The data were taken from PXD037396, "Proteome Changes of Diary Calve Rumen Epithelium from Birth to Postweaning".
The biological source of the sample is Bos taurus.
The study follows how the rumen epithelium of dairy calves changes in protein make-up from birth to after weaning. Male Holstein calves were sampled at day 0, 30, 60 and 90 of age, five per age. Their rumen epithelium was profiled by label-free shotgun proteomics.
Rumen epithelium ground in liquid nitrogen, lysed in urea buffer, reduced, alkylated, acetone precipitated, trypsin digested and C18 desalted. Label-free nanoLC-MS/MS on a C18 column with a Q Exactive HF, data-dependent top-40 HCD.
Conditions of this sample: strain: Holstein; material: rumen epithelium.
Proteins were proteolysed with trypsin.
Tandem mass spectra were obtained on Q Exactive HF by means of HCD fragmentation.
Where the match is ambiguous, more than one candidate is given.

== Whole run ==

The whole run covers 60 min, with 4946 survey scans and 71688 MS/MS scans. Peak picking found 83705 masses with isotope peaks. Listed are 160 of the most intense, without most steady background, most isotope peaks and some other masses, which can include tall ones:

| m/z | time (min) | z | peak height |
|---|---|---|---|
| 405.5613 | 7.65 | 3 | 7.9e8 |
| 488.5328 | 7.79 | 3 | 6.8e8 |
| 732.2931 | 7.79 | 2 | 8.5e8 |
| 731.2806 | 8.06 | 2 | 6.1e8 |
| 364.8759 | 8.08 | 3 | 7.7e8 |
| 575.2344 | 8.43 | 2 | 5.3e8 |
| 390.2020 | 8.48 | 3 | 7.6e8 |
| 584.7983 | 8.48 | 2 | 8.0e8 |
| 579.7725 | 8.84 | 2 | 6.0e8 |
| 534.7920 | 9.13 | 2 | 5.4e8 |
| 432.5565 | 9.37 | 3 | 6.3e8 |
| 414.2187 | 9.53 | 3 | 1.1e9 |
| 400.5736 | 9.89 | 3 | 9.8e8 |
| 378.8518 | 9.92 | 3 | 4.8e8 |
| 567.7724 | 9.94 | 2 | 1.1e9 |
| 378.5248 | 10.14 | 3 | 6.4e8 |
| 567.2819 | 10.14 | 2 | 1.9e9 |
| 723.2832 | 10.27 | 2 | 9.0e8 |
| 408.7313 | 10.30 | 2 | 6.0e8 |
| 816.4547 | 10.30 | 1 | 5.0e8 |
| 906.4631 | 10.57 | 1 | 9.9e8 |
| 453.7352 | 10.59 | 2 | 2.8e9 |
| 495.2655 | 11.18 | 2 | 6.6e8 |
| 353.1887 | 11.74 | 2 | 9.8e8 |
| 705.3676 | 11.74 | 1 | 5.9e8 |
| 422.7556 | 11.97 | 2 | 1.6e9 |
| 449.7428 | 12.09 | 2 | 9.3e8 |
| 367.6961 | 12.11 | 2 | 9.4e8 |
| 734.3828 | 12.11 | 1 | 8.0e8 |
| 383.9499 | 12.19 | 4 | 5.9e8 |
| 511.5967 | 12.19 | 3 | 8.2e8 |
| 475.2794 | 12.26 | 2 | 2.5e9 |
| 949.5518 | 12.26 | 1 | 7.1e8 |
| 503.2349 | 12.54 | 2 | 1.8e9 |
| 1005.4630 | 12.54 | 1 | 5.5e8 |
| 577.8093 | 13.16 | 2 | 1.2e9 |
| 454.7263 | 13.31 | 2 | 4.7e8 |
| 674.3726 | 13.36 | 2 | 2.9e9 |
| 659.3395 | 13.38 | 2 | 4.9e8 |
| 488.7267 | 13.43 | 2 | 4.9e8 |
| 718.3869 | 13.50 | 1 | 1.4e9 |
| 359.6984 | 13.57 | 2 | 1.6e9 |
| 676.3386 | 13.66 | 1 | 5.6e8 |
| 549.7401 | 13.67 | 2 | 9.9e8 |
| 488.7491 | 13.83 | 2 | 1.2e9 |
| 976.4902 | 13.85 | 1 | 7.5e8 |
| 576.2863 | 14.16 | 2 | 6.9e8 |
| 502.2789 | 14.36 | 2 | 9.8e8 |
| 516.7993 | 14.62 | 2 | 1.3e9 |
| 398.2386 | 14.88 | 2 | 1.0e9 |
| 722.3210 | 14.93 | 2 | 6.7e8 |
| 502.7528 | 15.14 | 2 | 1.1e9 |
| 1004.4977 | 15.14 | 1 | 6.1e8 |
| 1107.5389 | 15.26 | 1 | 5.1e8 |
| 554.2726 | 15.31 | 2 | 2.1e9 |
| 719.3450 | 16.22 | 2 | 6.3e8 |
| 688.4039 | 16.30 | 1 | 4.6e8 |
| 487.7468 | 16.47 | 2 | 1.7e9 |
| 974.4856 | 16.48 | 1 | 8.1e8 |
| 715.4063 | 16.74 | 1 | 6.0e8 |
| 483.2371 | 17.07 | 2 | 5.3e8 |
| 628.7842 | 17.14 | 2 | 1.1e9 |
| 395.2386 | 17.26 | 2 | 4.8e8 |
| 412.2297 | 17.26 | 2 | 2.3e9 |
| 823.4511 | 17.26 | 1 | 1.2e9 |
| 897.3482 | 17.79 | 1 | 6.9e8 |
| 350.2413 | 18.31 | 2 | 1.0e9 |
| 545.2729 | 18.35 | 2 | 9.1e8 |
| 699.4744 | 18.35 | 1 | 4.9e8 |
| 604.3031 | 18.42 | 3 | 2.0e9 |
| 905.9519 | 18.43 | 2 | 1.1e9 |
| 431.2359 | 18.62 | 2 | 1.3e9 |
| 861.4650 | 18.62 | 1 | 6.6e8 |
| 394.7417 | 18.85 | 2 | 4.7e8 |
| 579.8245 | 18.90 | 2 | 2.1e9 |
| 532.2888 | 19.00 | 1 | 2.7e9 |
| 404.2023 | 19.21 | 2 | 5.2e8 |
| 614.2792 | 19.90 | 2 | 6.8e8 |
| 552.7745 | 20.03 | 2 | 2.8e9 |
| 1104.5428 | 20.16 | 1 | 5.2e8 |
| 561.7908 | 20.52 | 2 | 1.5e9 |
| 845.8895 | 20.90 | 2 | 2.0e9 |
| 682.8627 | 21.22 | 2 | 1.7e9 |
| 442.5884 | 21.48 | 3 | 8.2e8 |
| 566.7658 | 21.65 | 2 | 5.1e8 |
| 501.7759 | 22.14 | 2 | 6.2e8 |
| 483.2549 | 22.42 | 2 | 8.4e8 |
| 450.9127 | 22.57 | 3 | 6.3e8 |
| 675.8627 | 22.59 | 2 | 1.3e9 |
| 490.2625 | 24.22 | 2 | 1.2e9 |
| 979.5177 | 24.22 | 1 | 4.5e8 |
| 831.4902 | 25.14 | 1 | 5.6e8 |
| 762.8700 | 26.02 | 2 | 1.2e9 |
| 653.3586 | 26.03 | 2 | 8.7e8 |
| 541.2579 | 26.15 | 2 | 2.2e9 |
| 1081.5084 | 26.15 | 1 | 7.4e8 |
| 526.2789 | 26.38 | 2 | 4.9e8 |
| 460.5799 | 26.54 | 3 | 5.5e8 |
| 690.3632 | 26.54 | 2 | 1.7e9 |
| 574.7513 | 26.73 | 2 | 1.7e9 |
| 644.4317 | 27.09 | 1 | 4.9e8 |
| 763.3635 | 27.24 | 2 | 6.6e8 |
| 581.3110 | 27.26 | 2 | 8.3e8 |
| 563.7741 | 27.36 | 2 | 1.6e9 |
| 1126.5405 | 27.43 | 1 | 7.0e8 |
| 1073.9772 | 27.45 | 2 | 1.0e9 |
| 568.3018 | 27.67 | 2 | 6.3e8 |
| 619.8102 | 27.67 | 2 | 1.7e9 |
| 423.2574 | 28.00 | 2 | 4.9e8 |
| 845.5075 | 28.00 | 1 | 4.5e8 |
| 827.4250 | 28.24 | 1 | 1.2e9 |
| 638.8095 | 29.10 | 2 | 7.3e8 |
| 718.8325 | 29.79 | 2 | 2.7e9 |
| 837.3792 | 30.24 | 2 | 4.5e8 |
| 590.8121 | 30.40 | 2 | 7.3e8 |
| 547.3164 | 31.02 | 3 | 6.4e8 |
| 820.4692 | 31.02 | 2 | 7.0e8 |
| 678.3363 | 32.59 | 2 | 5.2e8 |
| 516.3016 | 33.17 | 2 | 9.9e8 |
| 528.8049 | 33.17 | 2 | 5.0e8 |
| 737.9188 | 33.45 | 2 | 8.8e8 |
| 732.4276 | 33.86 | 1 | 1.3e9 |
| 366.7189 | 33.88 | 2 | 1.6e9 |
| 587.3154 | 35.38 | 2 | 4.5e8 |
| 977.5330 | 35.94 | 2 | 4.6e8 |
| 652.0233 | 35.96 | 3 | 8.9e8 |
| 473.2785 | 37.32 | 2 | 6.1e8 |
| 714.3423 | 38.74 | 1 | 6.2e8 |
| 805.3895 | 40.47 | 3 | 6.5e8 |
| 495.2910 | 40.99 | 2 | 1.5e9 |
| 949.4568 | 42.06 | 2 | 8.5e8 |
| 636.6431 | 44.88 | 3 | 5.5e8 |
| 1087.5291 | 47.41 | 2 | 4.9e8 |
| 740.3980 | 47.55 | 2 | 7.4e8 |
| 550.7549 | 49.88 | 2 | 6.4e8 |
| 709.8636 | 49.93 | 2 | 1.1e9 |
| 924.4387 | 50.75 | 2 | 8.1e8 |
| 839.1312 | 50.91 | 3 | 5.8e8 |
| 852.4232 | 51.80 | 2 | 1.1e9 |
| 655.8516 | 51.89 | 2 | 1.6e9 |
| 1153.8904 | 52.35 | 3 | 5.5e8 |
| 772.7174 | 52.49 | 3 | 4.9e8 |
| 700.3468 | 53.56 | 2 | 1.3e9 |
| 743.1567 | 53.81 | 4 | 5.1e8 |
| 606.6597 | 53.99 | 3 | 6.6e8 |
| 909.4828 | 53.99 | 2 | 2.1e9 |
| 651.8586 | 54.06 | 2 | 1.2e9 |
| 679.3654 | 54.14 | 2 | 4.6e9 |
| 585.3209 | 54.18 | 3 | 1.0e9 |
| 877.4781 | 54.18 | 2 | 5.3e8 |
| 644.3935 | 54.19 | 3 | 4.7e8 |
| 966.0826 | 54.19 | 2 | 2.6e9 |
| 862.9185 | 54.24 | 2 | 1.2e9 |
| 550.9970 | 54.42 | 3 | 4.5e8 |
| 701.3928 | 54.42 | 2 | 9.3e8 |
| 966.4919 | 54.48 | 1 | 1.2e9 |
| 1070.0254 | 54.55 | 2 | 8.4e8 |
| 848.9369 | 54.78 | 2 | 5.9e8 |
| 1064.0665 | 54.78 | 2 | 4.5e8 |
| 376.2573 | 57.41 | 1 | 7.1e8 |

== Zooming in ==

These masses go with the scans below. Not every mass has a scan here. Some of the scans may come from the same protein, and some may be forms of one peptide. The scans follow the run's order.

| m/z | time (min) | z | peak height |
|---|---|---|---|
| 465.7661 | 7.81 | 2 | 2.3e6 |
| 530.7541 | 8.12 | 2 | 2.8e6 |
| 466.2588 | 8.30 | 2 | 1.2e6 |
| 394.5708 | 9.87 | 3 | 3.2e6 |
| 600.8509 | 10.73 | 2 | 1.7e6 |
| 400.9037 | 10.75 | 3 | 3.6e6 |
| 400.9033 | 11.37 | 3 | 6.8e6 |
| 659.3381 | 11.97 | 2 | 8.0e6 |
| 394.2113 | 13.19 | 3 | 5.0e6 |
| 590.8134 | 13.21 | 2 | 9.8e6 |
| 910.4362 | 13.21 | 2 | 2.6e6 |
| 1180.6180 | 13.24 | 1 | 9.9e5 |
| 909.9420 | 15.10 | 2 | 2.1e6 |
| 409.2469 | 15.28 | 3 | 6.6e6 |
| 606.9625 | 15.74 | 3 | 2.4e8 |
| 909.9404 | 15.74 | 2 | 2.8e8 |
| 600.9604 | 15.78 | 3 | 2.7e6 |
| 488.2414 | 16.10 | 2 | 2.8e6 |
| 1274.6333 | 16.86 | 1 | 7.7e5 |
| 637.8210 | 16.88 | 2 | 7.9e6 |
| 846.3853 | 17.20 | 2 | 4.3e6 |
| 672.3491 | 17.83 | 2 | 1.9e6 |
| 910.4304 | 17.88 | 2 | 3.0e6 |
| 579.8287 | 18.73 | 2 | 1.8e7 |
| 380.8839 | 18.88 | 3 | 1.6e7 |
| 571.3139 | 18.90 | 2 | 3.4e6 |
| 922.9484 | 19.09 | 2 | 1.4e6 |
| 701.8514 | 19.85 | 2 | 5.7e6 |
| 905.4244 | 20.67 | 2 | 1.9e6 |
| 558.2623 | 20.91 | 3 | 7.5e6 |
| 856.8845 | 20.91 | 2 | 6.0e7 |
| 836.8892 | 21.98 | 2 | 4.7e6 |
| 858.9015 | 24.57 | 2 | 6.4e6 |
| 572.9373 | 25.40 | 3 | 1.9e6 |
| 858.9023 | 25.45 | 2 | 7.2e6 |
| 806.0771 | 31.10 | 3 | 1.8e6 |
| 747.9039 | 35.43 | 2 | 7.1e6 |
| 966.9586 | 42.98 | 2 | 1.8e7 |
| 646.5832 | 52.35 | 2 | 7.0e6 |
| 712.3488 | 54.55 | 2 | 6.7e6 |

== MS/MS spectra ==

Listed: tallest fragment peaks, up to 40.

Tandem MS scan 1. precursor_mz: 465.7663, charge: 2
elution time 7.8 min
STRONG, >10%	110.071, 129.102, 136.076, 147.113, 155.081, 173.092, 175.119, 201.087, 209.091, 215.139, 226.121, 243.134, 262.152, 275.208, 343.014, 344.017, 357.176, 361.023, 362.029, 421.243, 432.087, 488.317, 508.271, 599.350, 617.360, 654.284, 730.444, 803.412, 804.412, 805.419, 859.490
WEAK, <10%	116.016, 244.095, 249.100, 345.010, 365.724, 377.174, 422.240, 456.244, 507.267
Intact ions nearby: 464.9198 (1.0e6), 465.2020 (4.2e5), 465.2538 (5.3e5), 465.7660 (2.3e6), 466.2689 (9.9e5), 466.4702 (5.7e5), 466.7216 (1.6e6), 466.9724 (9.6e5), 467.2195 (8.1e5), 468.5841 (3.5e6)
Candidate peptides:
* AEIENVKK - high, 99%
Protein: KRT4 protein (KRT4, A4IFP2)
Interpreted peaks: 129.10 = y1-H2O+, 147.11 = y1+, 173.09 = a2+, 201.09 = b2+, 215.14 = internal EI-CO, 243.13 = internal EI, 244.10 = internal EN, 275.21 = y2+, 357.18 = internal IEN, 365.72 = y6++, 421.24 = y7-H2O++, 456.24 = internal IENV, 488.32 = y4+, 599.35 = y5-H2O+, 617.36 = y5+, 730.44 = y6+, 859.49 = y7+

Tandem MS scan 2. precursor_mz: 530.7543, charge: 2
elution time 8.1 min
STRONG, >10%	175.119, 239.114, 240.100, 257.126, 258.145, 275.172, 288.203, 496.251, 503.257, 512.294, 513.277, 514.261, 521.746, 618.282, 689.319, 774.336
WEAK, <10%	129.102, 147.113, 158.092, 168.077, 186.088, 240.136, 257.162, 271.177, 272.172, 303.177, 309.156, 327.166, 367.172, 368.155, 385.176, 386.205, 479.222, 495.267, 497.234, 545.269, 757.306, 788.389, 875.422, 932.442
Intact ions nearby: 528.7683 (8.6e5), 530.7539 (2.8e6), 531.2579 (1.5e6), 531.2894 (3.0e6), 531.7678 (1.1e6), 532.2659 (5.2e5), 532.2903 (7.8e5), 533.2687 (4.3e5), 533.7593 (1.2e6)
Candidate peptides:
* QGSVADAEQR - high, 99%
Protein: KRT4 protein (KRT4, A4IFP2)
Interpreted peaks: 158.09 = a2+, 168.08 = b2-H2O+, 175.12 = y1+, 186.09 = b2+, 303.18 = y2+, 503.26 = y4+, 521.75 = precursor-H2O++, 618.28 = y5+, 689.32 = y6+, 788.39 = y7+, 875.42 = y8+, 932.44 = y9+

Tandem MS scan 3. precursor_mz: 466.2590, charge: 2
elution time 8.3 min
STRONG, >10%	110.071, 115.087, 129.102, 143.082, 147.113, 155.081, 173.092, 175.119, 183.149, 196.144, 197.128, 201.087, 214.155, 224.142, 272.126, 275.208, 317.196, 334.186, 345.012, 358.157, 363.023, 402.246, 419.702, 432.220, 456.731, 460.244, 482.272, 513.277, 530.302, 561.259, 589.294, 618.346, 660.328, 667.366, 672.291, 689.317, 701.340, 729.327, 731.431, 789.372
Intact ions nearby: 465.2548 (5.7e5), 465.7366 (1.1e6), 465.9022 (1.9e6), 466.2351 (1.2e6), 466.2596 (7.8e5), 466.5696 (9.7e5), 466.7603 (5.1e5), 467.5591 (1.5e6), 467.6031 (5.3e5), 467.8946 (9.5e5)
Against scan 1, this peptide measures about 0.99 Da heavier. The peaks in common include scan 1's b2+, y1+ and y2+. Shifted by that mass: scan 1's y5+ to 618.35, y6+ to 731.43.
Candidate peptides:
* AEIEN(+0.98)VKK - fairly high, 90%
Protein: KRT4 protein (KRT4, A4IFP2)
Interpreted peaks: 129.10 = y1-H2O+, 147.11 = y1+, 173.09 = a2+, 201.09 = b2+, 275.21 = y2+, 618.35 = y5+, 731.43 = y6+

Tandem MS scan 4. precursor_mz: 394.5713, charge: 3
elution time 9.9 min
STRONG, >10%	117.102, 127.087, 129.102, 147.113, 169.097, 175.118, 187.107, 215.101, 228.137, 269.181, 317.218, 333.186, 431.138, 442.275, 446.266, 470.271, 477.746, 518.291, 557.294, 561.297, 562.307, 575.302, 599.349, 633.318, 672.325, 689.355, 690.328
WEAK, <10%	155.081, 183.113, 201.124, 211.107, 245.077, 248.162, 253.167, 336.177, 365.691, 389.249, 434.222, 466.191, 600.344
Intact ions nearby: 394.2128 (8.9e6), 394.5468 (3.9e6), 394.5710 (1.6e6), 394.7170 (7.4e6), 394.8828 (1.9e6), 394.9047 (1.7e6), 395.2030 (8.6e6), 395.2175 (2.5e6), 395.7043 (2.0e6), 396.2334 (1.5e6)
Candidate peptides:
* LRAEIE(-18.01)NVKK - very low, 35%
Protein: KRT4 protein (KRT4, A4IFP2), if the peptide is right
Interpreted peaks: 127.09 = b2-NH3++, 129.10 = y1-H2O+, 147.11 = y1+, 253.17 = b2-NH3+, 442.28 = a4+, 470.27 = b4+, 518.29 = b9++, 599.35 = y5+

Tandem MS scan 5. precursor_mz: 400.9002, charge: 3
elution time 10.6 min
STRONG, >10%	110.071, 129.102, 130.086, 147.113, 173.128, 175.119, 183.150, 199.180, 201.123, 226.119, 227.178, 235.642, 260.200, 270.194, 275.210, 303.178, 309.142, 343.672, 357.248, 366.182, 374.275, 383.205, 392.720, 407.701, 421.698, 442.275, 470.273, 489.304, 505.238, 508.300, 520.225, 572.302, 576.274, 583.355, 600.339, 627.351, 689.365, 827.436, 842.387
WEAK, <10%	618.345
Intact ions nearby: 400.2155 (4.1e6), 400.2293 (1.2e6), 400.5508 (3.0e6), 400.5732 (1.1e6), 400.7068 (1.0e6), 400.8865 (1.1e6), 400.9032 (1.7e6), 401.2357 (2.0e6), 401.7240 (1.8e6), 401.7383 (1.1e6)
Relative to scan 3, this peptide measures about 269.18 Da heavier. The peaks in common include that scan's y1+, y2+ and y5+. Moved by the same mass: that scan's b2+ to 470.27 (b4+ here).
Candidate peptides:
* LRAEIEN(+0.98)VKK - high, 99%
Protein: KRT4 protein (KRT4, A4IFP2)
Interpreted peaks: 129.10 = y1-H2O+, 130.09 = y1-NH3+, 147.11 = y1+, 235.64 = b4++, 270.19 = b2+, 275.21 = y2+, 357.25 = y3-NH3+, 374.28 = y3+, 470.27 = b4+, 489.30 = y4+, 583.36 = b5+, 600.34 = y5-H2O+, 618.35 = y5+, 827.44 = b7+

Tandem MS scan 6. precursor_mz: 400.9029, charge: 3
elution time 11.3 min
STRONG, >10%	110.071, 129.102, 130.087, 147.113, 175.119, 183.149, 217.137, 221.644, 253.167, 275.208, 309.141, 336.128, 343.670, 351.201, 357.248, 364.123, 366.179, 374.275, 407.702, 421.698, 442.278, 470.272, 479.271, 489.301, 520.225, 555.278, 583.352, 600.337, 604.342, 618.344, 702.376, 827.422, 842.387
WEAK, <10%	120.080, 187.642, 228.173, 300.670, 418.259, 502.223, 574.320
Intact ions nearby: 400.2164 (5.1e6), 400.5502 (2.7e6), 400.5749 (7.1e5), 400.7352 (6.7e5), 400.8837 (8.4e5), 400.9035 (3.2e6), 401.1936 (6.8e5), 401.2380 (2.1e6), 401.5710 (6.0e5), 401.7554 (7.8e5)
Same precursor as scan 5. Recurring here: scan 5's b4+, b5+, b7+, y1+, y2+, y3+, y4+ and y5+.
Candidate peptides:
* LRAEIEN(+0.98)VKK - high, 99%
Protein: KRT4 protein (KRT4, A4IFP2)
Interpreted peaks: 129.10 = y1-H2O+, 130.09 = y1-NH3+, 147.11 = y1+, 187.64 = y3++, 253.17 = b2-NH3+, 275.21 = y2+, 300.67 = y5-H2O++, 357.25 = y3-NH3+, 374.28 = y3+, 442.28 = a4+, 470.27 = b4+, 489.30 = y4+, 583.35 = b5+, 600.34 = y5-H2O+, 618.34 = y5+, 827.42 = b7+

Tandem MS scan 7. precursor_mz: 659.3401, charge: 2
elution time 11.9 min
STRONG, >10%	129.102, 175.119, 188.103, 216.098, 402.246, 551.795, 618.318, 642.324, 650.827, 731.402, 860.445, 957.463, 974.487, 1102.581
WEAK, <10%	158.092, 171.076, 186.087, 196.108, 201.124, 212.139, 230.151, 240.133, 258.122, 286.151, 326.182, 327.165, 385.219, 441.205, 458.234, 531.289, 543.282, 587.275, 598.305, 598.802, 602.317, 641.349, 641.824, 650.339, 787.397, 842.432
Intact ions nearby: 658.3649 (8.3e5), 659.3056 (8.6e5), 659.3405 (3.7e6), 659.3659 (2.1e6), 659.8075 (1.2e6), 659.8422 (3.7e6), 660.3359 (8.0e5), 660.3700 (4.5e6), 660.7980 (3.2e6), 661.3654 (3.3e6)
Candidate peptides:
* NTKNEISELNR - high, 99%
Protein: KRT4 protein (KRT4, A4IFP2)
Interpreted peaks: 158.09 = y1-NH3+, 175.12 = y1+, 188.10 = a2+, 201.12 = internal IS, 212.14 = internal TK-H2O, 216.10 = b2+, 230.15 = internal TK, 326.18 = b3-H2O+, 327.17 = b3-NH3+, 385.22 = y3-NH3+, 402.25 = y3+, 441.21 = b4-NH3+, 458.23 = b4+, 531.29 = y4+, 543.28 = y9-NH3++, 551.80 = y9++, 587.28 = b5+, 602.32 = y10++, 618.32 = y5+, 650.34 = precursor-H2O++, 650.83 = precursor-NH3++, 731.40 = y6+, 787.40 = b7+, 842.43 = y7-H2O+, 860.45 = y7+, 957.46 = y8-NH3+, 974.49 = y8+, 1102.58 = y9+

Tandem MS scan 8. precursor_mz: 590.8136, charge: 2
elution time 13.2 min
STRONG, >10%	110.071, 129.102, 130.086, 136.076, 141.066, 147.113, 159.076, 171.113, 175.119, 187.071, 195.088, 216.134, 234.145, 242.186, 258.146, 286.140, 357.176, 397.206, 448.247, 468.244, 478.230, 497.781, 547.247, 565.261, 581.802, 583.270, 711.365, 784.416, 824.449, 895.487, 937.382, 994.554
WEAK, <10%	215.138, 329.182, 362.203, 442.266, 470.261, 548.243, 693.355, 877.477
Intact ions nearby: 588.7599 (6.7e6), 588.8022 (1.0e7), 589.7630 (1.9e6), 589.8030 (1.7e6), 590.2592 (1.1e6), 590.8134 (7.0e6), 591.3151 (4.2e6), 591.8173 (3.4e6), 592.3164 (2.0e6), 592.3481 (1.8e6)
Candidate peptides:
* GEVALKDAYSK - high, 99%
Protein: KRT4 protein (KRT4, A4IFP2)
Interpreted peaks: 129.10 = y1-H2O+, 130.09 = y1-NH3+, 136.08 = Imm-Y, 147.11 = y1+, 159.08 = a2+, 171.11 = internal VA, 187.07 = b2+, 216.13 = y2-H2O+, 234.15 = y2+, 242.19 = internal LK, 258.15 = a3+, 286.14 = b3+, 329.18 = a4+, 357.18 = b4+, 397.21 = y3+, 442.27 = a5+, 448.25 = y8++, 468.24 = y4+, 470.26 = b5+, 478.23 = internal KDAY, 497.78 = y9++, 565.26 = y5-H2O+, 581.80 = precursor-H2O++, 583.27 = y5+, 693.36 = y6-H2O+, 711.37 = y6+, 784.42 = b8+, 824.45 = y7+, 877.48 = y8-H2O+, 895.49 = y8+, 994.55 = y9+

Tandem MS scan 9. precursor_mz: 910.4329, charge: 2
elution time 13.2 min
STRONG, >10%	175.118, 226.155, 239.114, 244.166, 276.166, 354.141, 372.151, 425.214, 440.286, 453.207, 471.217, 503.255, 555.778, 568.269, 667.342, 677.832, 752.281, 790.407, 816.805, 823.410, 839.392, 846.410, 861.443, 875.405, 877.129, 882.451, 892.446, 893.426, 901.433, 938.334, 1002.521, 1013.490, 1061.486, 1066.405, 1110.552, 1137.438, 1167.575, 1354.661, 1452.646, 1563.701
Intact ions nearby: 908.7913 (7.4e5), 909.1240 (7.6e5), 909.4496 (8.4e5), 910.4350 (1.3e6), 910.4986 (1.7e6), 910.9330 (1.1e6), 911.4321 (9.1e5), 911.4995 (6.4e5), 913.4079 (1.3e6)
Candidate peptides:
* KQC(+57.02)QTLQ(+0.98)GSVADAEQR - medium, 70%
Protein: KRT4 protein (KRT4, A4IFP2), if the peptide is right
Interpreted peaks: 175.12 = y1+, 503.26 = y4+, 901.43 = precursor-H2O++, 1061.49 = y10+, 1563.70 = y14+

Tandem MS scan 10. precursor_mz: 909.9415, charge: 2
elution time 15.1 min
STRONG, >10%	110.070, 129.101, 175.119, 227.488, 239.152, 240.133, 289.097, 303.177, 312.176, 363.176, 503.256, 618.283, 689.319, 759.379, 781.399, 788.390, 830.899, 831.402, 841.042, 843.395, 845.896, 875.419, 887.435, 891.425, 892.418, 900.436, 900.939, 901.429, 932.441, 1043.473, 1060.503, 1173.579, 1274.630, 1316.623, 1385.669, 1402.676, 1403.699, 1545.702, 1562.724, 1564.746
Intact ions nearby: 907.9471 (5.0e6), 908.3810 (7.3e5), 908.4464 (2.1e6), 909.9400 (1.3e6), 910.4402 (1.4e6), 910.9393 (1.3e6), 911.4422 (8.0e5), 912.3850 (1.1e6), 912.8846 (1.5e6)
Compared with scan 2, the neutral mass is about 758.37 Da heavier. The peaks in common include that scan's y1+, y2+, y4+, y5+, y6+, y7+, y8+ and y9+.
Candidate peptides:
* KQC(+57.02)QTLQGSVADAEQR - high, 99%
Protein: KRT4 protein (KRT4, A4IFP2)
Interpreted peaks: 175.12 = y1+, 239.15 = b2-H2O+, 240.13 = b2-NH3+, 289.10 = internal QC(+57.02), 303.18 = y2+, 503.26 = y4+, 618.28 = y5+, 689.32 = y6+, 759.38 = b6+, 788.39 = y7+, 845.90 = y15++, 875.42 = y8+, 887.44 = b7+, 900.94 = precursor-H2O++, 901.43 = precursor-NH3++, 932.44 = y9+, 1043.47 = y10-NH3+, 1060.50 = y10+, 1173.58 = y11+, 1274.63 = y12+, 1316.62 = b12+, 1385.67 = y13-NH3+, 1402.68 = y13+, 1545.70 = y14-NH3+, 1562.72 = y14+

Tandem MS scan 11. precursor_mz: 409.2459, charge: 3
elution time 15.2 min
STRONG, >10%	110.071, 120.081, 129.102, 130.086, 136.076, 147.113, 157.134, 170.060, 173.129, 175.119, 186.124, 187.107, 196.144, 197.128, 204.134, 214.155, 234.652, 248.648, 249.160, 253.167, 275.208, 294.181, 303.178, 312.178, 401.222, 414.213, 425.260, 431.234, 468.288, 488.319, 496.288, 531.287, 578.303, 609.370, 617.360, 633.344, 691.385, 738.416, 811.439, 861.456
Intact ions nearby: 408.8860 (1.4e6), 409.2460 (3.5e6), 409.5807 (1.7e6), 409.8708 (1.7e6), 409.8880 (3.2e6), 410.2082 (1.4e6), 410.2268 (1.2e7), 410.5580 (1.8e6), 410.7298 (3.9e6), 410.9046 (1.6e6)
Candidate peptides:
* (+26.02)-LRAEIENVKK - very low, 25%
Protein: KRT4 protein (KRT4, A4IFP2), if the peptide is right
Interpreted peaks: 129.10 = y1-H2O+, 130.09 = y1-NH3+, 147.11 = y1+, 175.12 = b3-H2O++, 248.65 = b4++, 275.21 = y2+, 488.32 = y4+, 496.29 = b4+, 609.37 = b5+, 617.36 = y5+, 738.42 = b6+

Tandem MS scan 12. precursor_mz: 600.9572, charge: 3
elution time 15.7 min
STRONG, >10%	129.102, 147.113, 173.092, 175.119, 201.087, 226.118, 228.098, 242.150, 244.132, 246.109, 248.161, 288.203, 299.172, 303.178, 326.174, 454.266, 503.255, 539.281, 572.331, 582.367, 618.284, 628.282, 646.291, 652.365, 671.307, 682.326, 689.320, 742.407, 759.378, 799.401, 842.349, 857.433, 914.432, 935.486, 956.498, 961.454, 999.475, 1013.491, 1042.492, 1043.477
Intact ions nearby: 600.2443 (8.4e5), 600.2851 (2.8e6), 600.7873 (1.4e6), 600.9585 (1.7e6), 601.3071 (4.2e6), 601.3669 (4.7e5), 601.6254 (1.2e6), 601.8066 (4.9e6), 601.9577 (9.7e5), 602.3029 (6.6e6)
Relative to scan 10, the neutral mass is about 18.02 Da lighter. Recurring here: that scan's b6+, y1+, y2+, y4+, y5+ and y6+. Shifted by that mass: that scan's y9+ to 914.43, y10+ to 1042.49.
Candidate peptides:
* KQC(+57.02)QTLQGS(-18.01)VADAEQR - fairly high, 85%
Protein: KRT4 protein (KRT4, A4IFP2)
Interpreted peaks: 175.12 = y1+, 226.12 = internal GS(-18.01)V, 299.17 = internal LQG, 303.18 = y2+, 503.26 = y4+, 618.28 = y5+, 628.28 = b5-H2O+, 646.29 = b5+, 671.31 = y6-H2O+, 689.32 = y6+, 759.38 = b6+, 914.43 = y9+, 1013.49 = b9+, 1042.49 = y10+

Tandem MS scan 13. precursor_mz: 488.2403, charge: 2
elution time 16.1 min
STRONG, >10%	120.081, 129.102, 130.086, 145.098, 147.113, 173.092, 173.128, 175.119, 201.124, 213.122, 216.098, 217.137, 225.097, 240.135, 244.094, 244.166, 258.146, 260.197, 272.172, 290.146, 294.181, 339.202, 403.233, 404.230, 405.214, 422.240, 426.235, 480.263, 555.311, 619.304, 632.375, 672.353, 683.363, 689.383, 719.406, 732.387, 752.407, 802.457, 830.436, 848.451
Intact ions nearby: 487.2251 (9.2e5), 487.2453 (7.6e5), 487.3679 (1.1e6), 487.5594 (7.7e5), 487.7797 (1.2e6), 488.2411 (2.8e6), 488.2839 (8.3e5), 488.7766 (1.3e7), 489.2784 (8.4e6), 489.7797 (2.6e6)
Candidate peptides:
* NEISELN(+0.98)R - high, 99%
Protein: KRT4 protein (KRT4, A4IFP2)
Interpreted peaks: 175.12 = y1+, 216.10 = a2+, 244.09 = b2+, 290.15 = y2+, 403.23 = y3+, 619.30 = y5+, 732.39 = y6+

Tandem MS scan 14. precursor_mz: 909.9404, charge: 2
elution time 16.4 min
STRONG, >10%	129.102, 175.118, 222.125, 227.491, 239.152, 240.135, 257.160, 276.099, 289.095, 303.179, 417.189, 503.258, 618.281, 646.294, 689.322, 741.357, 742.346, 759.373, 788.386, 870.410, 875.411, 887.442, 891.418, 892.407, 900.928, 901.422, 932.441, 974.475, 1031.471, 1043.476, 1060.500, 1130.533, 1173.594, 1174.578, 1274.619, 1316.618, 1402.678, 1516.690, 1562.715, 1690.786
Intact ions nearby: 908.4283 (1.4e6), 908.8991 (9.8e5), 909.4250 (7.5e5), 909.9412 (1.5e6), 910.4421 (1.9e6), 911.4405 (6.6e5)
The same precursor as scan 10. The peaks in common include scan 10's y7+, y8+, y9+, y10+, y11+, y12+, y13+ and y14+.
Candidate peptides:
* KQC(+57.02)QTLQGSVADAEQR - high, 99%
Protein: KRT4 protein (KRT4, A4IFP2)
Interpreted peaks: 175.12 = y1+, 239.15 = b2-H2O+, 240.14 = b2-NH3+, 257.16 = b2+, 289.10 = internal QC(+57.02), 303.18 = y2+, 417.19 = b3+, 503.26 = y4+, 618.28 = y5+, 646.29 = b5+, 689.32 = y6+, 741.36 = b6-H2O+, 742.35 = b6-NH3+, 759.37 = b6+, 788.39 = y7+, 870.41 = b7-NH3+, 875.41 = y8+, 887.44 = b7+, 900.93 = precursor-H2O++, 901.42 = precursor-NH3++, 932.44 = y9+, 1031.47 = b9+, 1043.48 = y10-NH3+, 1060.50 = y10+, 1173.59 = y11+, 1274.62 = y12+, 1316.62 = b12+, 1402.68 = y13+, 1516.69 = b14+, 1562.72 = y14+, 1690.79 = y15+

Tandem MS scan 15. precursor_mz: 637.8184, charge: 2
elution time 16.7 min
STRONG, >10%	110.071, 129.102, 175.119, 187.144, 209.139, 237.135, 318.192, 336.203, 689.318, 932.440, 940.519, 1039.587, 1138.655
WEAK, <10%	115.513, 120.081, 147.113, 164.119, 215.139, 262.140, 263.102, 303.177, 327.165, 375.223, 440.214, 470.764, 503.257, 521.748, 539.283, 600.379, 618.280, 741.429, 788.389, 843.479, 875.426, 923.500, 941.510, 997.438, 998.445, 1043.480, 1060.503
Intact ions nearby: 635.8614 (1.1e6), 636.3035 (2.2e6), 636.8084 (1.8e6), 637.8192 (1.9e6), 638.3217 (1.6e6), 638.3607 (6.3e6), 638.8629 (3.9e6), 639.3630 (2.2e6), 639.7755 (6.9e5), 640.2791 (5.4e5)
Against scan 2, the neutral mass is about 214.13 Da heavier. Shared peaks include that scan's y1+, y2+, y4+, y5+, y6+, y7+, y8+ and y9+.
Candidate peptides:
* TLQGSVADAEQR - high, 99%
Protein: KRT4 protein (KRT4, A4IFP2)
Interpreted peaks: 175.12 = y1+, 187.14 = a2+, 215.14 = b2+, 303.18 = y2+, 503.26 = y4+, 521.75 = y10-H2O++, 618.28 = y5+, 689.32 = y6+, 788.39 = y7+, 875.43 = y8+, 932.44 = y9+, 1043.48 = y10-NH3+, 1060.50 = y10+

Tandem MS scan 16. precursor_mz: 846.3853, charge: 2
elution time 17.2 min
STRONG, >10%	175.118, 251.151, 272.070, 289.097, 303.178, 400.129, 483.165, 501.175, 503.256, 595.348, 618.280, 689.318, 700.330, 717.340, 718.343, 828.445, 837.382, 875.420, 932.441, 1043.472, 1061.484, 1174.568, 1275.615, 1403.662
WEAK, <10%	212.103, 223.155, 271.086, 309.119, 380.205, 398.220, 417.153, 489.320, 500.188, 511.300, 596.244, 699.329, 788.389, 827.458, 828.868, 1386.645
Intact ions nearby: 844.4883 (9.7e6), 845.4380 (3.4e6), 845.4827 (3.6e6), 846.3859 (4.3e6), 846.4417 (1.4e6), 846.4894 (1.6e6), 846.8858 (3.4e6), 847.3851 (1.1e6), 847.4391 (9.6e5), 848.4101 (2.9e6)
Relative to scan 14, this peptide measures about 127.11 Da lighter. Shared peaks include scan 14's y1+, y2+, y4+, y5+, y6+, y7+, y8+ and y9+.
Candidate peptides:
* QC(+57.02)QTLQ(+0.98)GSVADAEQR - high, 99%
Protein: KRT4 protein (KRT4, A4IFP2)
Interpreted peaks: 175.12 = y1+, 271.09 = b2-H2O+, 272.07 = b2-NH3+, 289.10 = b2+, 303.18 = y2+, 400.13 = b3-NH3+, 417.15 = b3+, 500.19 = b4-H2O+, 501.18 = b4-NH3+, 503.26 = y4+, 618.28 = y5+, 689.32 = y6+, 788.39 = y7+, 837.38 = precursor-H2O++, 875.42 = y8+, 932.44 = y9+, 1043.47 = y10-H2O+, 1061.48 = y10+, 1174.57 = y11+, 1275.62 = y12+, 1386.65 = y13-NH3+, 1403.66 = y13+

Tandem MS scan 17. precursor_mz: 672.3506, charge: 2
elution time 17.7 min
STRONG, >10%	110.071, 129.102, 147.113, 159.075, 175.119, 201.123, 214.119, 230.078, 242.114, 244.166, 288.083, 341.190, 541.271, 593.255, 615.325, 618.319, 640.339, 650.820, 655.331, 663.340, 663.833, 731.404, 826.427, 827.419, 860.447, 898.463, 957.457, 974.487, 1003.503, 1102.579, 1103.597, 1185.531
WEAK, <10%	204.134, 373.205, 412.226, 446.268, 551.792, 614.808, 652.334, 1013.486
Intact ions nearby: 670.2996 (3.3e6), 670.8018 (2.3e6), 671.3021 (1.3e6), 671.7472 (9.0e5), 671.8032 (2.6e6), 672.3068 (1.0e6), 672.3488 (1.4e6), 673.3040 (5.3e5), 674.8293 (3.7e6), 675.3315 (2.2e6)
Compared with scan 7, the neutral mass is about 26.02 Da heavier. Recurring here: scan 7's y1+, y5+, y6+, y7+, y8+, y9+ and y9++. Moved by the same mass: scan 7's b2+ to 242.11.
Candidate peptides:
* (+26.02)-NTKNEISELNR - medium, 75%
Protein: KRT4 protein (KRT4, A4IFP2), if the peptide is right
Interpreted peaks: 175.12 = y1+, 201.12 = internal IS, 214.12 = a2+, 242.11 = b2+, 551.79 = y9++, 618.32 = y5+, 663.34 = precursor-H2O++, 663.83 = precursor-NH3++, 731.40 = y6+, 860.45 = y7+, 957.46 = y8-NH3+, 974.49 = y8+, 1102.58 = y9+

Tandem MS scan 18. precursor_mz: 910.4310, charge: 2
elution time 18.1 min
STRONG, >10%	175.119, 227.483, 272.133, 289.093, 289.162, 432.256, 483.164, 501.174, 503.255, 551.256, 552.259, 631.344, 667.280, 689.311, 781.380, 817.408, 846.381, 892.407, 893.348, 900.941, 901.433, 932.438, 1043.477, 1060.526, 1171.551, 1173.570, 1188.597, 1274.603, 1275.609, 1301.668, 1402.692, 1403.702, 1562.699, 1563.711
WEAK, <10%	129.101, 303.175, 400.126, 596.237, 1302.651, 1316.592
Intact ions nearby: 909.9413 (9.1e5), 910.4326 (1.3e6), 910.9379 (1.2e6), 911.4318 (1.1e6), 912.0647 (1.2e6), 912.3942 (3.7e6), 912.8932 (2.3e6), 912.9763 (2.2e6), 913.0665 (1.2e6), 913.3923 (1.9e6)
Candidate peptides:
* KQC(+57.02)QTLQ(+0.98)GSVADAEQR - very low, 30%
* KQ(+0.98)C(+57.02)QTLQGSVADAEQR - very low, 25%
* KQC(+57.02)Q(+0.98)TLQGSVADAEQR - very low, 25%
The fragments leave the site open.
Protein: KRT4 protein (KRT4, A4IFP2), if the peptide is right
Interpreted peaks for the leading candidate: 175.12 = y1+, 303.18 = y2+, 503.26 = y4+, 689.31 = y6+, 846.38 = y15++, 901.43 = precursor-H2O++, 932.44 = y9+, 1043.48 = y10-H2O+, 1275.61 = y12+, 1563.71 = y14+

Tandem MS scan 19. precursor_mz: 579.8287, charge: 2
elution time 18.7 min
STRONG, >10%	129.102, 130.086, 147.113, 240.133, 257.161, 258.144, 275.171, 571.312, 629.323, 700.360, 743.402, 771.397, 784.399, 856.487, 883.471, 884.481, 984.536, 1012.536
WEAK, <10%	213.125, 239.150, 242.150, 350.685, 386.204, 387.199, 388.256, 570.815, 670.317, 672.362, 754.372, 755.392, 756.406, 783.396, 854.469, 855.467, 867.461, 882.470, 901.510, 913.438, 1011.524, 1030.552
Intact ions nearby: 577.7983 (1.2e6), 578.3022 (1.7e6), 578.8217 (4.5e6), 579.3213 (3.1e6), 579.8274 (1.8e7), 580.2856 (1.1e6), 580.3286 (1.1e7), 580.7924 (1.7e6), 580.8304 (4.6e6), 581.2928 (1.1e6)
Candidate peptides:
* RTELEAALQK - high, 99%
Protein: KRT4 protein (KRT4, A4IFP2)
Interpreted peaks: 129.10 = y1-H2O+, 130.09 = y1-NH3+, 147.11 = y1+, 242.15 = internal LQ, 257.16 = y2-H2O+, 258.14 = y2-NH3+, 275.17 = y2+, 350.69 = b6++, 386.20 = b7++, 387.20 = b3+, 388.26 = y3+, 570.82 = precursor-H2O++, 571.31 = precursor-NH3++, 629.32 = b5+, 700.36 = b6+, 743.40 = a7+, 754.37 = b7-NH3+, 771.40 = b7+, 856.49 = a8+, 867.46 = b8-NH3+, 884.48 = b8+, 901.51 = y8+, 984.54 = y9-H2O+, 1012.54 = b9+

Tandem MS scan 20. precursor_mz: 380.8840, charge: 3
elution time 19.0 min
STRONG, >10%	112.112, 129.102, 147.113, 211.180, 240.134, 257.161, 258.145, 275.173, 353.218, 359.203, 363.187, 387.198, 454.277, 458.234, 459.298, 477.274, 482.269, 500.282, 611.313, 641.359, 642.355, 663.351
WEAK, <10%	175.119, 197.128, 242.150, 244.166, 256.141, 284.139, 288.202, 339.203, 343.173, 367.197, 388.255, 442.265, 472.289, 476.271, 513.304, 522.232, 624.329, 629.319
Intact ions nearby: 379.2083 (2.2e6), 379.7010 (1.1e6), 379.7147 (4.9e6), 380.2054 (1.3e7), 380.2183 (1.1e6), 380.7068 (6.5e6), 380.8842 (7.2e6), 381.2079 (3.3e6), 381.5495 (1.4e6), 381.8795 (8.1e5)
Against scan 19, this peptide measures about 18.01 Da lighter. Recurring here: that scan's b3+, y1+, y2+ and y3+. Moved by the same mass: that scan's b5+ to 611.31.
Candidate peptides:
* RTELE(-18.01)AALQK - fairly high, 85%
Protein: KRT4 protein (KRT4, A4IFP2)
Interpreted peaks: 129.10 = y1-H2O+, 147.11 = y1+, 242.15 = internal LQ, 257.16 = y2-H2O+, 258.15 = y2-NH3+, 275.17 = y2+, 359.20 = a3+, 367.20 = internal LE(-18.01)AA, 387.20 = b3+, 388.26 = y3+, 442.27 = y4-NH3+, 459.30 = y4+, 472.29 = a4+, 482.27 = b4-H2O+, 500.28 = b4+, 513.30 = y5-NH3+, 611.31 = b5+, 624.33 = y6-NH3+, 641.36 = y6+

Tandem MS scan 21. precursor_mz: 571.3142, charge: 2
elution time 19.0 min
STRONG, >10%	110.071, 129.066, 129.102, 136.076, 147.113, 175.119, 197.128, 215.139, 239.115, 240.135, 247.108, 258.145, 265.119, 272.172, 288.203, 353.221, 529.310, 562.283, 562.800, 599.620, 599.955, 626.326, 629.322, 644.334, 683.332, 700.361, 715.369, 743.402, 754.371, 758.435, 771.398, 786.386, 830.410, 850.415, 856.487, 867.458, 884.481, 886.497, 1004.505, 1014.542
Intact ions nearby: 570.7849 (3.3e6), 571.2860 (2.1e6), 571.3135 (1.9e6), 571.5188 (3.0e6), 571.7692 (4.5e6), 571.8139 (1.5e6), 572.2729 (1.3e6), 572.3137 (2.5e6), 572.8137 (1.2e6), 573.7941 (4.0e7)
Candidate peptides:
* RTELEAALQ(-17.03)K - low, 45%
Protein: KRT4 protein (KRT4, A4IFP2), if the peptide is right
Interpreted peaks: 129.10 = y1-H2O+, 147.11 = y1+, 240.14 = y2-H2O+, 258.15 = y2+, 353.22 = y3-H2O+, 562.80 = precursor-NH3++, 629.32 = b5+, 683.33 = b6-NH3+, 700.36 = b6+, 743.40 = a7+, 754.37 = b7-NH3+, 771.40 = b7+, 856.49 = a8+, 867.46 = b8-NH3+, 884.48 = b8+

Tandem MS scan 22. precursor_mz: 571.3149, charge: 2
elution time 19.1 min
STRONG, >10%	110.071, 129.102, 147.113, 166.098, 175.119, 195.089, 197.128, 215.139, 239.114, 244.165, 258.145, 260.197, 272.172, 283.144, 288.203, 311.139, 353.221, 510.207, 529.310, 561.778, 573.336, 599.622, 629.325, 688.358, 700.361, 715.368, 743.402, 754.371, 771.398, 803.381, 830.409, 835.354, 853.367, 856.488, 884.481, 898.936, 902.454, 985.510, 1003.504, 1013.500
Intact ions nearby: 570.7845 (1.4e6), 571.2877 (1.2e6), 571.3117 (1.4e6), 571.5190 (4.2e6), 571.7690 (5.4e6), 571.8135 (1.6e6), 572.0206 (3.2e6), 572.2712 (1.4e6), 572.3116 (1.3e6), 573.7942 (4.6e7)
Against scan 19, this peptide measures about 17.03 Da lighter. Shared peaks include that scan's b5+, b6+, b7+, b8+ and y1+. Moved by the same mass: that scan's y2+ to 258.15.
Candidate peptides:
* RTELEAALQ(-17.03)K - medium, 70%
Protein: KRT4 protein (KRT4, A4IFP2), if the peptide is right
Interpreted peaks: 129.10 = y1-H2O+, 147.11 = y1+, 258.15 = y2+, 629.33 = b5+, 700.36 = b6+, 743.40 = a7+, 754.37 = b7-NH3+, 771.40 = b7+, 856.49 = a8+, 884.48 = b8+, 985.51 = y9+

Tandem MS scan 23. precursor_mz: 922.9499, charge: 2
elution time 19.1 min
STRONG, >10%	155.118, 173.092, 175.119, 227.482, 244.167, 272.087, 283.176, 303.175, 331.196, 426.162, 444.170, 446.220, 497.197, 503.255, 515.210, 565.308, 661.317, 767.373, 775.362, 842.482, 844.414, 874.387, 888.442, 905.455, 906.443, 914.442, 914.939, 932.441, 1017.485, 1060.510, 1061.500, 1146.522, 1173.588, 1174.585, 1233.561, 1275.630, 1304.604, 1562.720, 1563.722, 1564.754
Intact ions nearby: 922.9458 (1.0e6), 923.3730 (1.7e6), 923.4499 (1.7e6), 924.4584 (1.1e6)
Compared with scan 10, the neutral mass is about 26.02 Da heavier. Shared peaks include scan 10's y1+, y2+, y4+, y9+, y10+, y11+ and y14+.
Candidate peptides:
* (+26.02)-KQC(+57.02)QTLQGSVADAEQR - fairly high, 85%
Protein: KRT4 protein (KRT4, A4IFP2)
Interpreted peaks: 155.12 = b1+, 175.12 = y1+, 283.18 = b2+, 303.18 = y2+, 444.17 = internal DAEQ, 503.26 = y4+, 767.37 = b6-H2O+, 914.44 = precursor-NH3++, 932.44 = y9+, 1060.51 = y10+, 1173.59 = y11+, 1174.59 = y11+ M+1, 1562.72 = y14+

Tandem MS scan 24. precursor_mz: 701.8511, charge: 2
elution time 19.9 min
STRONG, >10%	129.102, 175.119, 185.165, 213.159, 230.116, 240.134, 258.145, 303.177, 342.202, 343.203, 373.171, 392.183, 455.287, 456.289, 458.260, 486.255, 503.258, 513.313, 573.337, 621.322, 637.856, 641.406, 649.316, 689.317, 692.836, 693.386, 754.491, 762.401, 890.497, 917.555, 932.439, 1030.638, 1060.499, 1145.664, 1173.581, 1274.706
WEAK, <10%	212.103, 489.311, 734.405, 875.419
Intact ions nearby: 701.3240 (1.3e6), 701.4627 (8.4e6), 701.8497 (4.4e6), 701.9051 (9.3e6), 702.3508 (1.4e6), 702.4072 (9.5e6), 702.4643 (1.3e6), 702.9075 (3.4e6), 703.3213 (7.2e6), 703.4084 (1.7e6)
Against scan 15, the neutral mass is about 128.07 Da heavier. The peaks in common include scan 15's y1+, y2+, y4+, y6+, y8+, y9+ and y10+.
Candidate peptides:
* QTLQGSVADAEQR - high, 99%
Protein: KRT4 protein (KRT4, A4IFP2)
Interpreted peaks: 175.12 = y1+, 212.10 = b2-H2O+, 230.12 = b2+, 240.13 = internal SVA-H2O, 258.15 = internal SVA, 303.18 = y2+, 373.17 = internal SVAD, 503.26 = y4+, 689.32 = y6+, 692.84 = precursor-H2O++, 875.42 = y8+, 932.44 = y9+, 1060.50 = y10+, 1173.58 = y11+

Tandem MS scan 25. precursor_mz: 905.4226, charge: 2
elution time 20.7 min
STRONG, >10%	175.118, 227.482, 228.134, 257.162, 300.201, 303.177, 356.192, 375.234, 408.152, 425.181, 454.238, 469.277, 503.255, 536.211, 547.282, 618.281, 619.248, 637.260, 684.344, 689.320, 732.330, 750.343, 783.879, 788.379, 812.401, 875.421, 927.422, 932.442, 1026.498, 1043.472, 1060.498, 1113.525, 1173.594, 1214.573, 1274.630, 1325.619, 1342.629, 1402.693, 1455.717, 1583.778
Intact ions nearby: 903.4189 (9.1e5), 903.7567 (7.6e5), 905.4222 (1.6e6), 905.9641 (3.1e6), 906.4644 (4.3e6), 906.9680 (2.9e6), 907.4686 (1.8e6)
Compared with scan 14, the neutral mass is about 9.04 Da lighter. The peaks in common include that scan's y6+, y7+, y8+, y9+, y10+, y11+, y12+ and y13+. Shifted by that mass: scan 14's b3+ to 408.15, b5+ to 637.26, b6+ to 750.34.
Candidate peptides:
* KQC(+47.98)QTLQGSVADAEQR - medium, 80%
Protein: KRT4 protein (KRT4, A4IFP2), if the peptide is right
Interpreted peaks: 175.12 = y1+, 257.16 = b2+, 303.18 = y2+, 408.15 = b3+, 503.26 = y4+, 536.21 = b4+, 618.28 = y5+, 619.25 = b5-H2O+, 637.26 = b5+, 689.32 = y6+, 732.33 = b6-H2O+, 750.34 = b6+, 788.38 = y7+, 875.42 = y8+, 932.44 = y9+, 1043.47 = y10-NH3+, 1060.50 = y10+, 1173.59 = y11+, 1274.63 = y12+, 1402.69 = y13+

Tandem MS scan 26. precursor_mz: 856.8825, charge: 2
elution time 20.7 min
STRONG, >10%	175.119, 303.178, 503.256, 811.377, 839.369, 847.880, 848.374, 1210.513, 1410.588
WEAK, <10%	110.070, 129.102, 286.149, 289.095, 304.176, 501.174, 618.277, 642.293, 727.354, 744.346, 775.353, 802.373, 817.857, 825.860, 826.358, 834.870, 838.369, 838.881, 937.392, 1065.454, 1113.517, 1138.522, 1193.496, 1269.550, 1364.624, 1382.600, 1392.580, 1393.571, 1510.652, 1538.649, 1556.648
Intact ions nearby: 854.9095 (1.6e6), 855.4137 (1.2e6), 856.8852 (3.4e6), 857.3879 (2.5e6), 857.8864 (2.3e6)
Candidate peptides: no peptide assigned

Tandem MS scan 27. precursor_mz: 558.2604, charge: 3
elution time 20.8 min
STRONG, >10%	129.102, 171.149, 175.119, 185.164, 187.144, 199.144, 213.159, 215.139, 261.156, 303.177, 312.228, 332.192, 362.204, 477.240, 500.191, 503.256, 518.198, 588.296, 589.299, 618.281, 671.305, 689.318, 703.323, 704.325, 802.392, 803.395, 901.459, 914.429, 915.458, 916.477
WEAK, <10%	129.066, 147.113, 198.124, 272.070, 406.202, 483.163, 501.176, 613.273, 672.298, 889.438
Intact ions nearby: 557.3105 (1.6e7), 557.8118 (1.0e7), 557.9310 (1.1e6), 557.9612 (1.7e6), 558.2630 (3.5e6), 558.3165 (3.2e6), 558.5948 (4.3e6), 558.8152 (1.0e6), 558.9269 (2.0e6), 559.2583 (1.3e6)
Against scan 12, this peptide measures about 128.09 Da lighter. Shared peaks include that scan's y1+, y2+, y4+, y5+, y6+ and y9+. Shifted by that mass: scan 12's b5+ to 518.20 (b4+ here).
Candidate peptides:
* QC(+57.02)QTLQGS(-18.01)VADAEQR - fairly high, 85%
Protein: KRT4 protein (KRT4, A4IFP2)
Interpreted peaks: 175.12 = y1+, 272.07 = b2-NH3+, 303.18 = y2+, 500.19 = b4-H2O+, 501.18 = b4-NH3+, 503.26 = y4+, 518.20 = b4+, 613.27 = b5-H2O+, 618.28 = y5+, 671.31 = y6-H2O+, 672.30 = y6-NH3+, 689.32 = y6+, 914.43 = y9+

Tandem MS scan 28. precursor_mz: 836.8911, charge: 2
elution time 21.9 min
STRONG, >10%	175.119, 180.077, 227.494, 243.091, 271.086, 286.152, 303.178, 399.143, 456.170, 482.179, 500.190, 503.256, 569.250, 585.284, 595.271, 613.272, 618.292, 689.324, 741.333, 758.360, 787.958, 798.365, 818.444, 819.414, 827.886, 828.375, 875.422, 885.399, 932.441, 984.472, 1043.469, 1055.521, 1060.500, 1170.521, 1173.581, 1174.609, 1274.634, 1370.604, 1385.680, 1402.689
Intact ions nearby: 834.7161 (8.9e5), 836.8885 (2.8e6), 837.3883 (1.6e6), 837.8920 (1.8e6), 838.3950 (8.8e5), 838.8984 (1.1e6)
Candidate peptides: unassigned

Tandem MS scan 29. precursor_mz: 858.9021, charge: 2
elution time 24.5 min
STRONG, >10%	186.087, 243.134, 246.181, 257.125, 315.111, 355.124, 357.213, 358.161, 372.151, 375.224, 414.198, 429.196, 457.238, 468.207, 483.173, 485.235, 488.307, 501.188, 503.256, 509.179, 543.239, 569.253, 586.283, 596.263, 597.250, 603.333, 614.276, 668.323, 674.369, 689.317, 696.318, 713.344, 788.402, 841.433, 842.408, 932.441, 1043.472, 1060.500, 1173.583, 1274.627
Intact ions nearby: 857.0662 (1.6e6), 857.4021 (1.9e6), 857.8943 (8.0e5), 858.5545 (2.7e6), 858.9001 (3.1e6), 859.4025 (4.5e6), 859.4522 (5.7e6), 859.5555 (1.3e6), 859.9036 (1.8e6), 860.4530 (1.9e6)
Against scan 23, this peptide measures about 128.10 Da lighter. Recurring here: scan 23's y4+, y9+, y10+ and y11+.
Candidate peptides:
* (+26.02)-QC(+57.02)QTLQGSVADAEQR - fairly high, 85%
Protein: KRT4 protein (KRT4, A4IFP2)
Interpreted peaks: 315.11 = b2+, 503.26 = y4+, 689.32 = y6+, 932.44 = y9+, 1043.47 = y10-NH3+, 1060.50 = y10+, 1173.58 = y11+, 1274.63 = y12+

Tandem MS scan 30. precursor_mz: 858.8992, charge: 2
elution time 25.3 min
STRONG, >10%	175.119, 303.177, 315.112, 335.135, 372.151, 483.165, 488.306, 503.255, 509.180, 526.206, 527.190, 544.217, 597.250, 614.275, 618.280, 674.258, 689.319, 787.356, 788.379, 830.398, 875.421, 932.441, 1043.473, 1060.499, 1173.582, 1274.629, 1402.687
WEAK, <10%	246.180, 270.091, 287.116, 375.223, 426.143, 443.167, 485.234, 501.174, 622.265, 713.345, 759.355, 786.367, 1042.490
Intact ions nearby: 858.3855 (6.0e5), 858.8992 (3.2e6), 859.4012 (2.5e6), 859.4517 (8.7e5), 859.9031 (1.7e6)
Same precursor as scan 29. Shared peaks include that scan's b2+, y4+, y6+, y9+, y10+, y11+ and y12+.
Candidate peptides:
* (+26.02)-QC(+57.02)QTLQGSVADAEQR - fairly high, 90%
Protein: KRT4 protein (KRT4, A4IFP2)
Interpreted peaks: 175.12 = y1+, 287.12 = a2+, 303.18 = y2+, 315.11 = b2+, 426.14 = b3-NH3+, 443.17 = b3+, 503.26 = y4+, 526.21 = b4-H2O+, 527.19 = b4-NH3+, 544.22 = b4+, 618.28 = y5+, 689.32 = y6+, 875.42 = y8+, 932.44 = y9+, 1042.49 = y10-H2O+, 1043.47 = y10-NH3+, 1060.50 = y10+, 1173.58 = y11+, 1274.63 = y12+, 1402.69 = y13+

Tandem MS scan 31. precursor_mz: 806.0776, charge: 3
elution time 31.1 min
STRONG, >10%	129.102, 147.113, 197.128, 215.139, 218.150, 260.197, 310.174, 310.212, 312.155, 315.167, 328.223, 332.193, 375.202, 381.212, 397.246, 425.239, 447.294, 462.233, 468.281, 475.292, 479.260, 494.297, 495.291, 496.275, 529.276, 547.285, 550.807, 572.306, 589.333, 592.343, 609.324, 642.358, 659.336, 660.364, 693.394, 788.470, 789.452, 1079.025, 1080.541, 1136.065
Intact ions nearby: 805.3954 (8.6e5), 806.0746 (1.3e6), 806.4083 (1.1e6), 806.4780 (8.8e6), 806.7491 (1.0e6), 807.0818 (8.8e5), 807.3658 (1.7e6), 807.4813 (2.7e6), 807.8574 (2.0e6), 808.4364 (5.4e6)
Candidate peptides:
* KQC(+57.02)QTLQGSVADAEQRGEVALK - low, 60%
Protein: KRT4 protein (KRT4, A4IFP2), if the peptide is right
Interpreted peaks: 129.10 = y1-H2O+, 147.11 = y1+, 260.20 = y2+, 550.81 = y10++, 1079.03 = b20++, 1080.54 = y20++, 1136.07 = y21-NH3++

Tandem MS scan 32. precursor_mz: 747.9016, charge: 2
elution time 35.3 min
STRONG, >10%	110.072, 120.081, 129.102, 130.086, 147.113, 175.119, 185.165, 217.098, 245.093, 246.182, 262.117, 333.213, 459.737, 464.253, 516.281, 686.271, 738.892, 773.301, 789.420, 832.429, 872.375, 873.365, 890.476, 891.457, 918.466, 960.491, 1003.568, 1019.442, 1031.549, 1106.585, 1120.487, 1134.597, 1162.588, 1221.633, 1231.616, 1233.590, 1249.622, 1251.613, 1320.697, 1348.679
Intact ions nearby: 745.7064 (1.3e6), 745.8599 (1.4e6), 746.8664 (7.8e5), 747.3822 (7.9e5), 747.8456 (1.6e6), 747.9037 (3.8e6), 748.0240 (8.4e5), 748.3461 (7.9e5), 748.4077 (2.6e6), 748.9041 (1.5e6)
Candidate peptides:
* VLREYQELMSVK - high, 99%
Protein: KRT4 protein (KRT4, A4IFP2)
Interpreted peaks: 129.10 = y1-H2O+, 130.09 = y1-NH3+, 147.11 = y1+, 185.17 = a2+, 246.18 = y2+, 333.21 = y3+, 459.74 = b7++, 464.25 = y4+, 516.28 = b8++, 738.89 = precursor-H2O++, 789.42 = b6+, 890.48 = a7+, 918.47 = b7+, 1031.55 = b8+, 1134.60 = a9+, 1162.59 = b9+, 1221.63 = a10+, 1231.62 = b10-H2O+, 1249.62 = b10+, 1320.70 = a11+, 1348.68 = b11+
Probable co-eluting peptide: FNLTFVSHDGDDK/2 at m/z 747.85, with 262.12 = b2+, 686.27 = y6+, 773.30 = y7+, 872.38 = y8+, 1019.44 = y9+, 1120.49 = y10+

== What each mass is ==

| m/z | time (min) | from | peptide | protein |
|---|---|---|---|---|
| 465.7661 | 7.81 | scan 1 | AEIENVKK | KRT4 |
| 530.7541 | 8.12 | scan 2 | QGSVADAEQR | KRT4 |
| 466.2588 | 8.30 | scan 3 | AEIEN(+0.98)VKK | KRT4 |
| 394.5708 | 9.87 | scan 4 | LRAEIE(-18.01)NVKK (only a guess) | KRT4, if the peptide is right |
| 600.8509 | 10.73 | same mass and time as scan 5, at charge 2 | LRAEIEN(+0.98)VKK | KRT4 |
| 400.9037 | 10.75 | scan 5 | LRAEIEN(+0.98)VKK | KRT4 |
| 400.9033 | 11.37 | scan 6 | LRAEIEN(+0.98)VKK | KRT4 |
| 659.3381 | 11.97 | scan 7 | NTKNEISELNR | KRT4 |
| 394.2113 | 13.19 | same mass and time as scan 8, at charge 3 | GEVALKDAYSK | KRT4 |
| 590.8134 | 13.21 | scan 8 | GEVALKDAYSK | KRT4 |
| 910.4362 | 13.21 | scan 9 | KQC(+57.02)QTLQ(+0.98)GSVADAEQR (uncertain) | KRT4, if the peptide is right |
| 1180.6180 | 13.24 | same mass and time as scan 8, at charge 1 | GEVALKDAYSK | KRT4 |
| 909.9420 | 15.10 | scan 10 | KQC(+57.02)QTLQGSVADAEQR | KRT4 |
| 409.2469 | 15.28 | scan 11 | (+26.02)-LRAEIENVKK (only a guess) | KRT4, if the peptide is right |
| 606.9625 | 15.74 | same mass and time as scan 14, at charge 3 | KQC(+57.02)QTLQGSVADAEQR | KRT4 |
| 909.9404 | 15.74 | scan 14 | KQC(+57.02)QTLQGSVADAEQR | KRT4 |
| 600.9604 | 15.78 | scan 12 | KQC(+57.02)QTLQGS(-18.01)VADAEQR | KRT4 |
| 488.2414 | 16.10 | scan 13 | NEISELN(+0.98)R | KRT4 |
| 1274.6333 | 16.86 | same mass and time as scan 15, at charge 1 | TLQGSVADAEQR | KRT4 |
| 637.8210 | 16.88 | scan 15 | TLQGSVADAEQR | KRT4 |
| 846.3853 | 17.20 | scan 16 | QC(+57.02)QTLQ(+0.98)GSVADAEQR | KRT4 |
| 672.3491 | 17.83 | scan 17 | (+26.02)-NTKNEISELNR (uncertain) | KRT4, if the peptide is right |
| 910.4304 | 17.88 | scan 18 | KQC(+57.02)QTLQ(+0.98)GSVADAEQR (only a guess) | KRT4, if the peptide is right |
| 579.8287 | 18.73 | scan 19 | RTELEAALQK | KRT4 |
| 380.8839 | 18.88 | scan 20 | RTELE(-18.01)AALQK | KRT4 |
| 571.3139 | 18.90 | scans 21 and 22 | RTELEAALQ(-17.03)K (uncertain) | KRT4, if the peptide is right |
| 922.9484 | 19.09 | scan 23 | (+26.02)-KQC(+57.02)QTLQGSVADAEQR | KRT4 |
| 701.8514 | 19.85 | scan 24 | QTLQGSVADAEQR | KRT4 |
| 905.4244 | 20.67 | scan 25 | KQC(+47.98)QTLQGSVADAEQR (uncertain) | KRT4, if the peptide is right |
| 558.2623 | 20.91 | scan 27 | QC(+57.02)QTLQGS(-18.01)VADAEQR | KRT4 |
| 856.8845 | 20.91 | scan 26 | not assigned | - |
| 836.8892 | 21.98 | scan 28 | not assigned | - |
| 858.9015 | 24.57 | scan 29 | (+26.02)-QC(+57.02)QTLQGSVADAEQR | KRT4 |
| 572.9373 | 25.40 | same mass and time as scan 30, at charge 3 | (+26.02)-QC(+57.02)QTLQGSVADAEQR | KRT4 |
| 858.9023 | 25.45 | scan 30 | (+26.02)-QC(+57.02)QTLQGSVADAEQR | KRT4 |
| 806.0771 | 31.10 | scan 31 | KQC(+57.02)QTLQGSVADAEQRGEVALK (uncertain) | KRT4, if the peptide is right |
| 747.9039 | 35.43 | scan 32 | VLREYQELMSVK | KRT4 |
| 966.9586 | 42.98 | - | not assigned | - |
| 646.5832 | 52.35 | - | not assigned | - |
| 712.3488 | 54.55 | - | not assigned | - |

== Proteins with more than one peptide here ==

- Scans 1, 2, 3, 5, 6, 7, 8, 10, 12, 13, 14, 15, 16, 19, 20, 23, 24, 27, 29, 30 and 32: 12 peptides of KRT4 protein (KRT4, A4IFP2). These scans cover residues 360-370, 375-420 and 428-439 of its 549 residues. Scans 4, 9, 11, 17, 18, 21, 22, 25 and 31 may belong here too.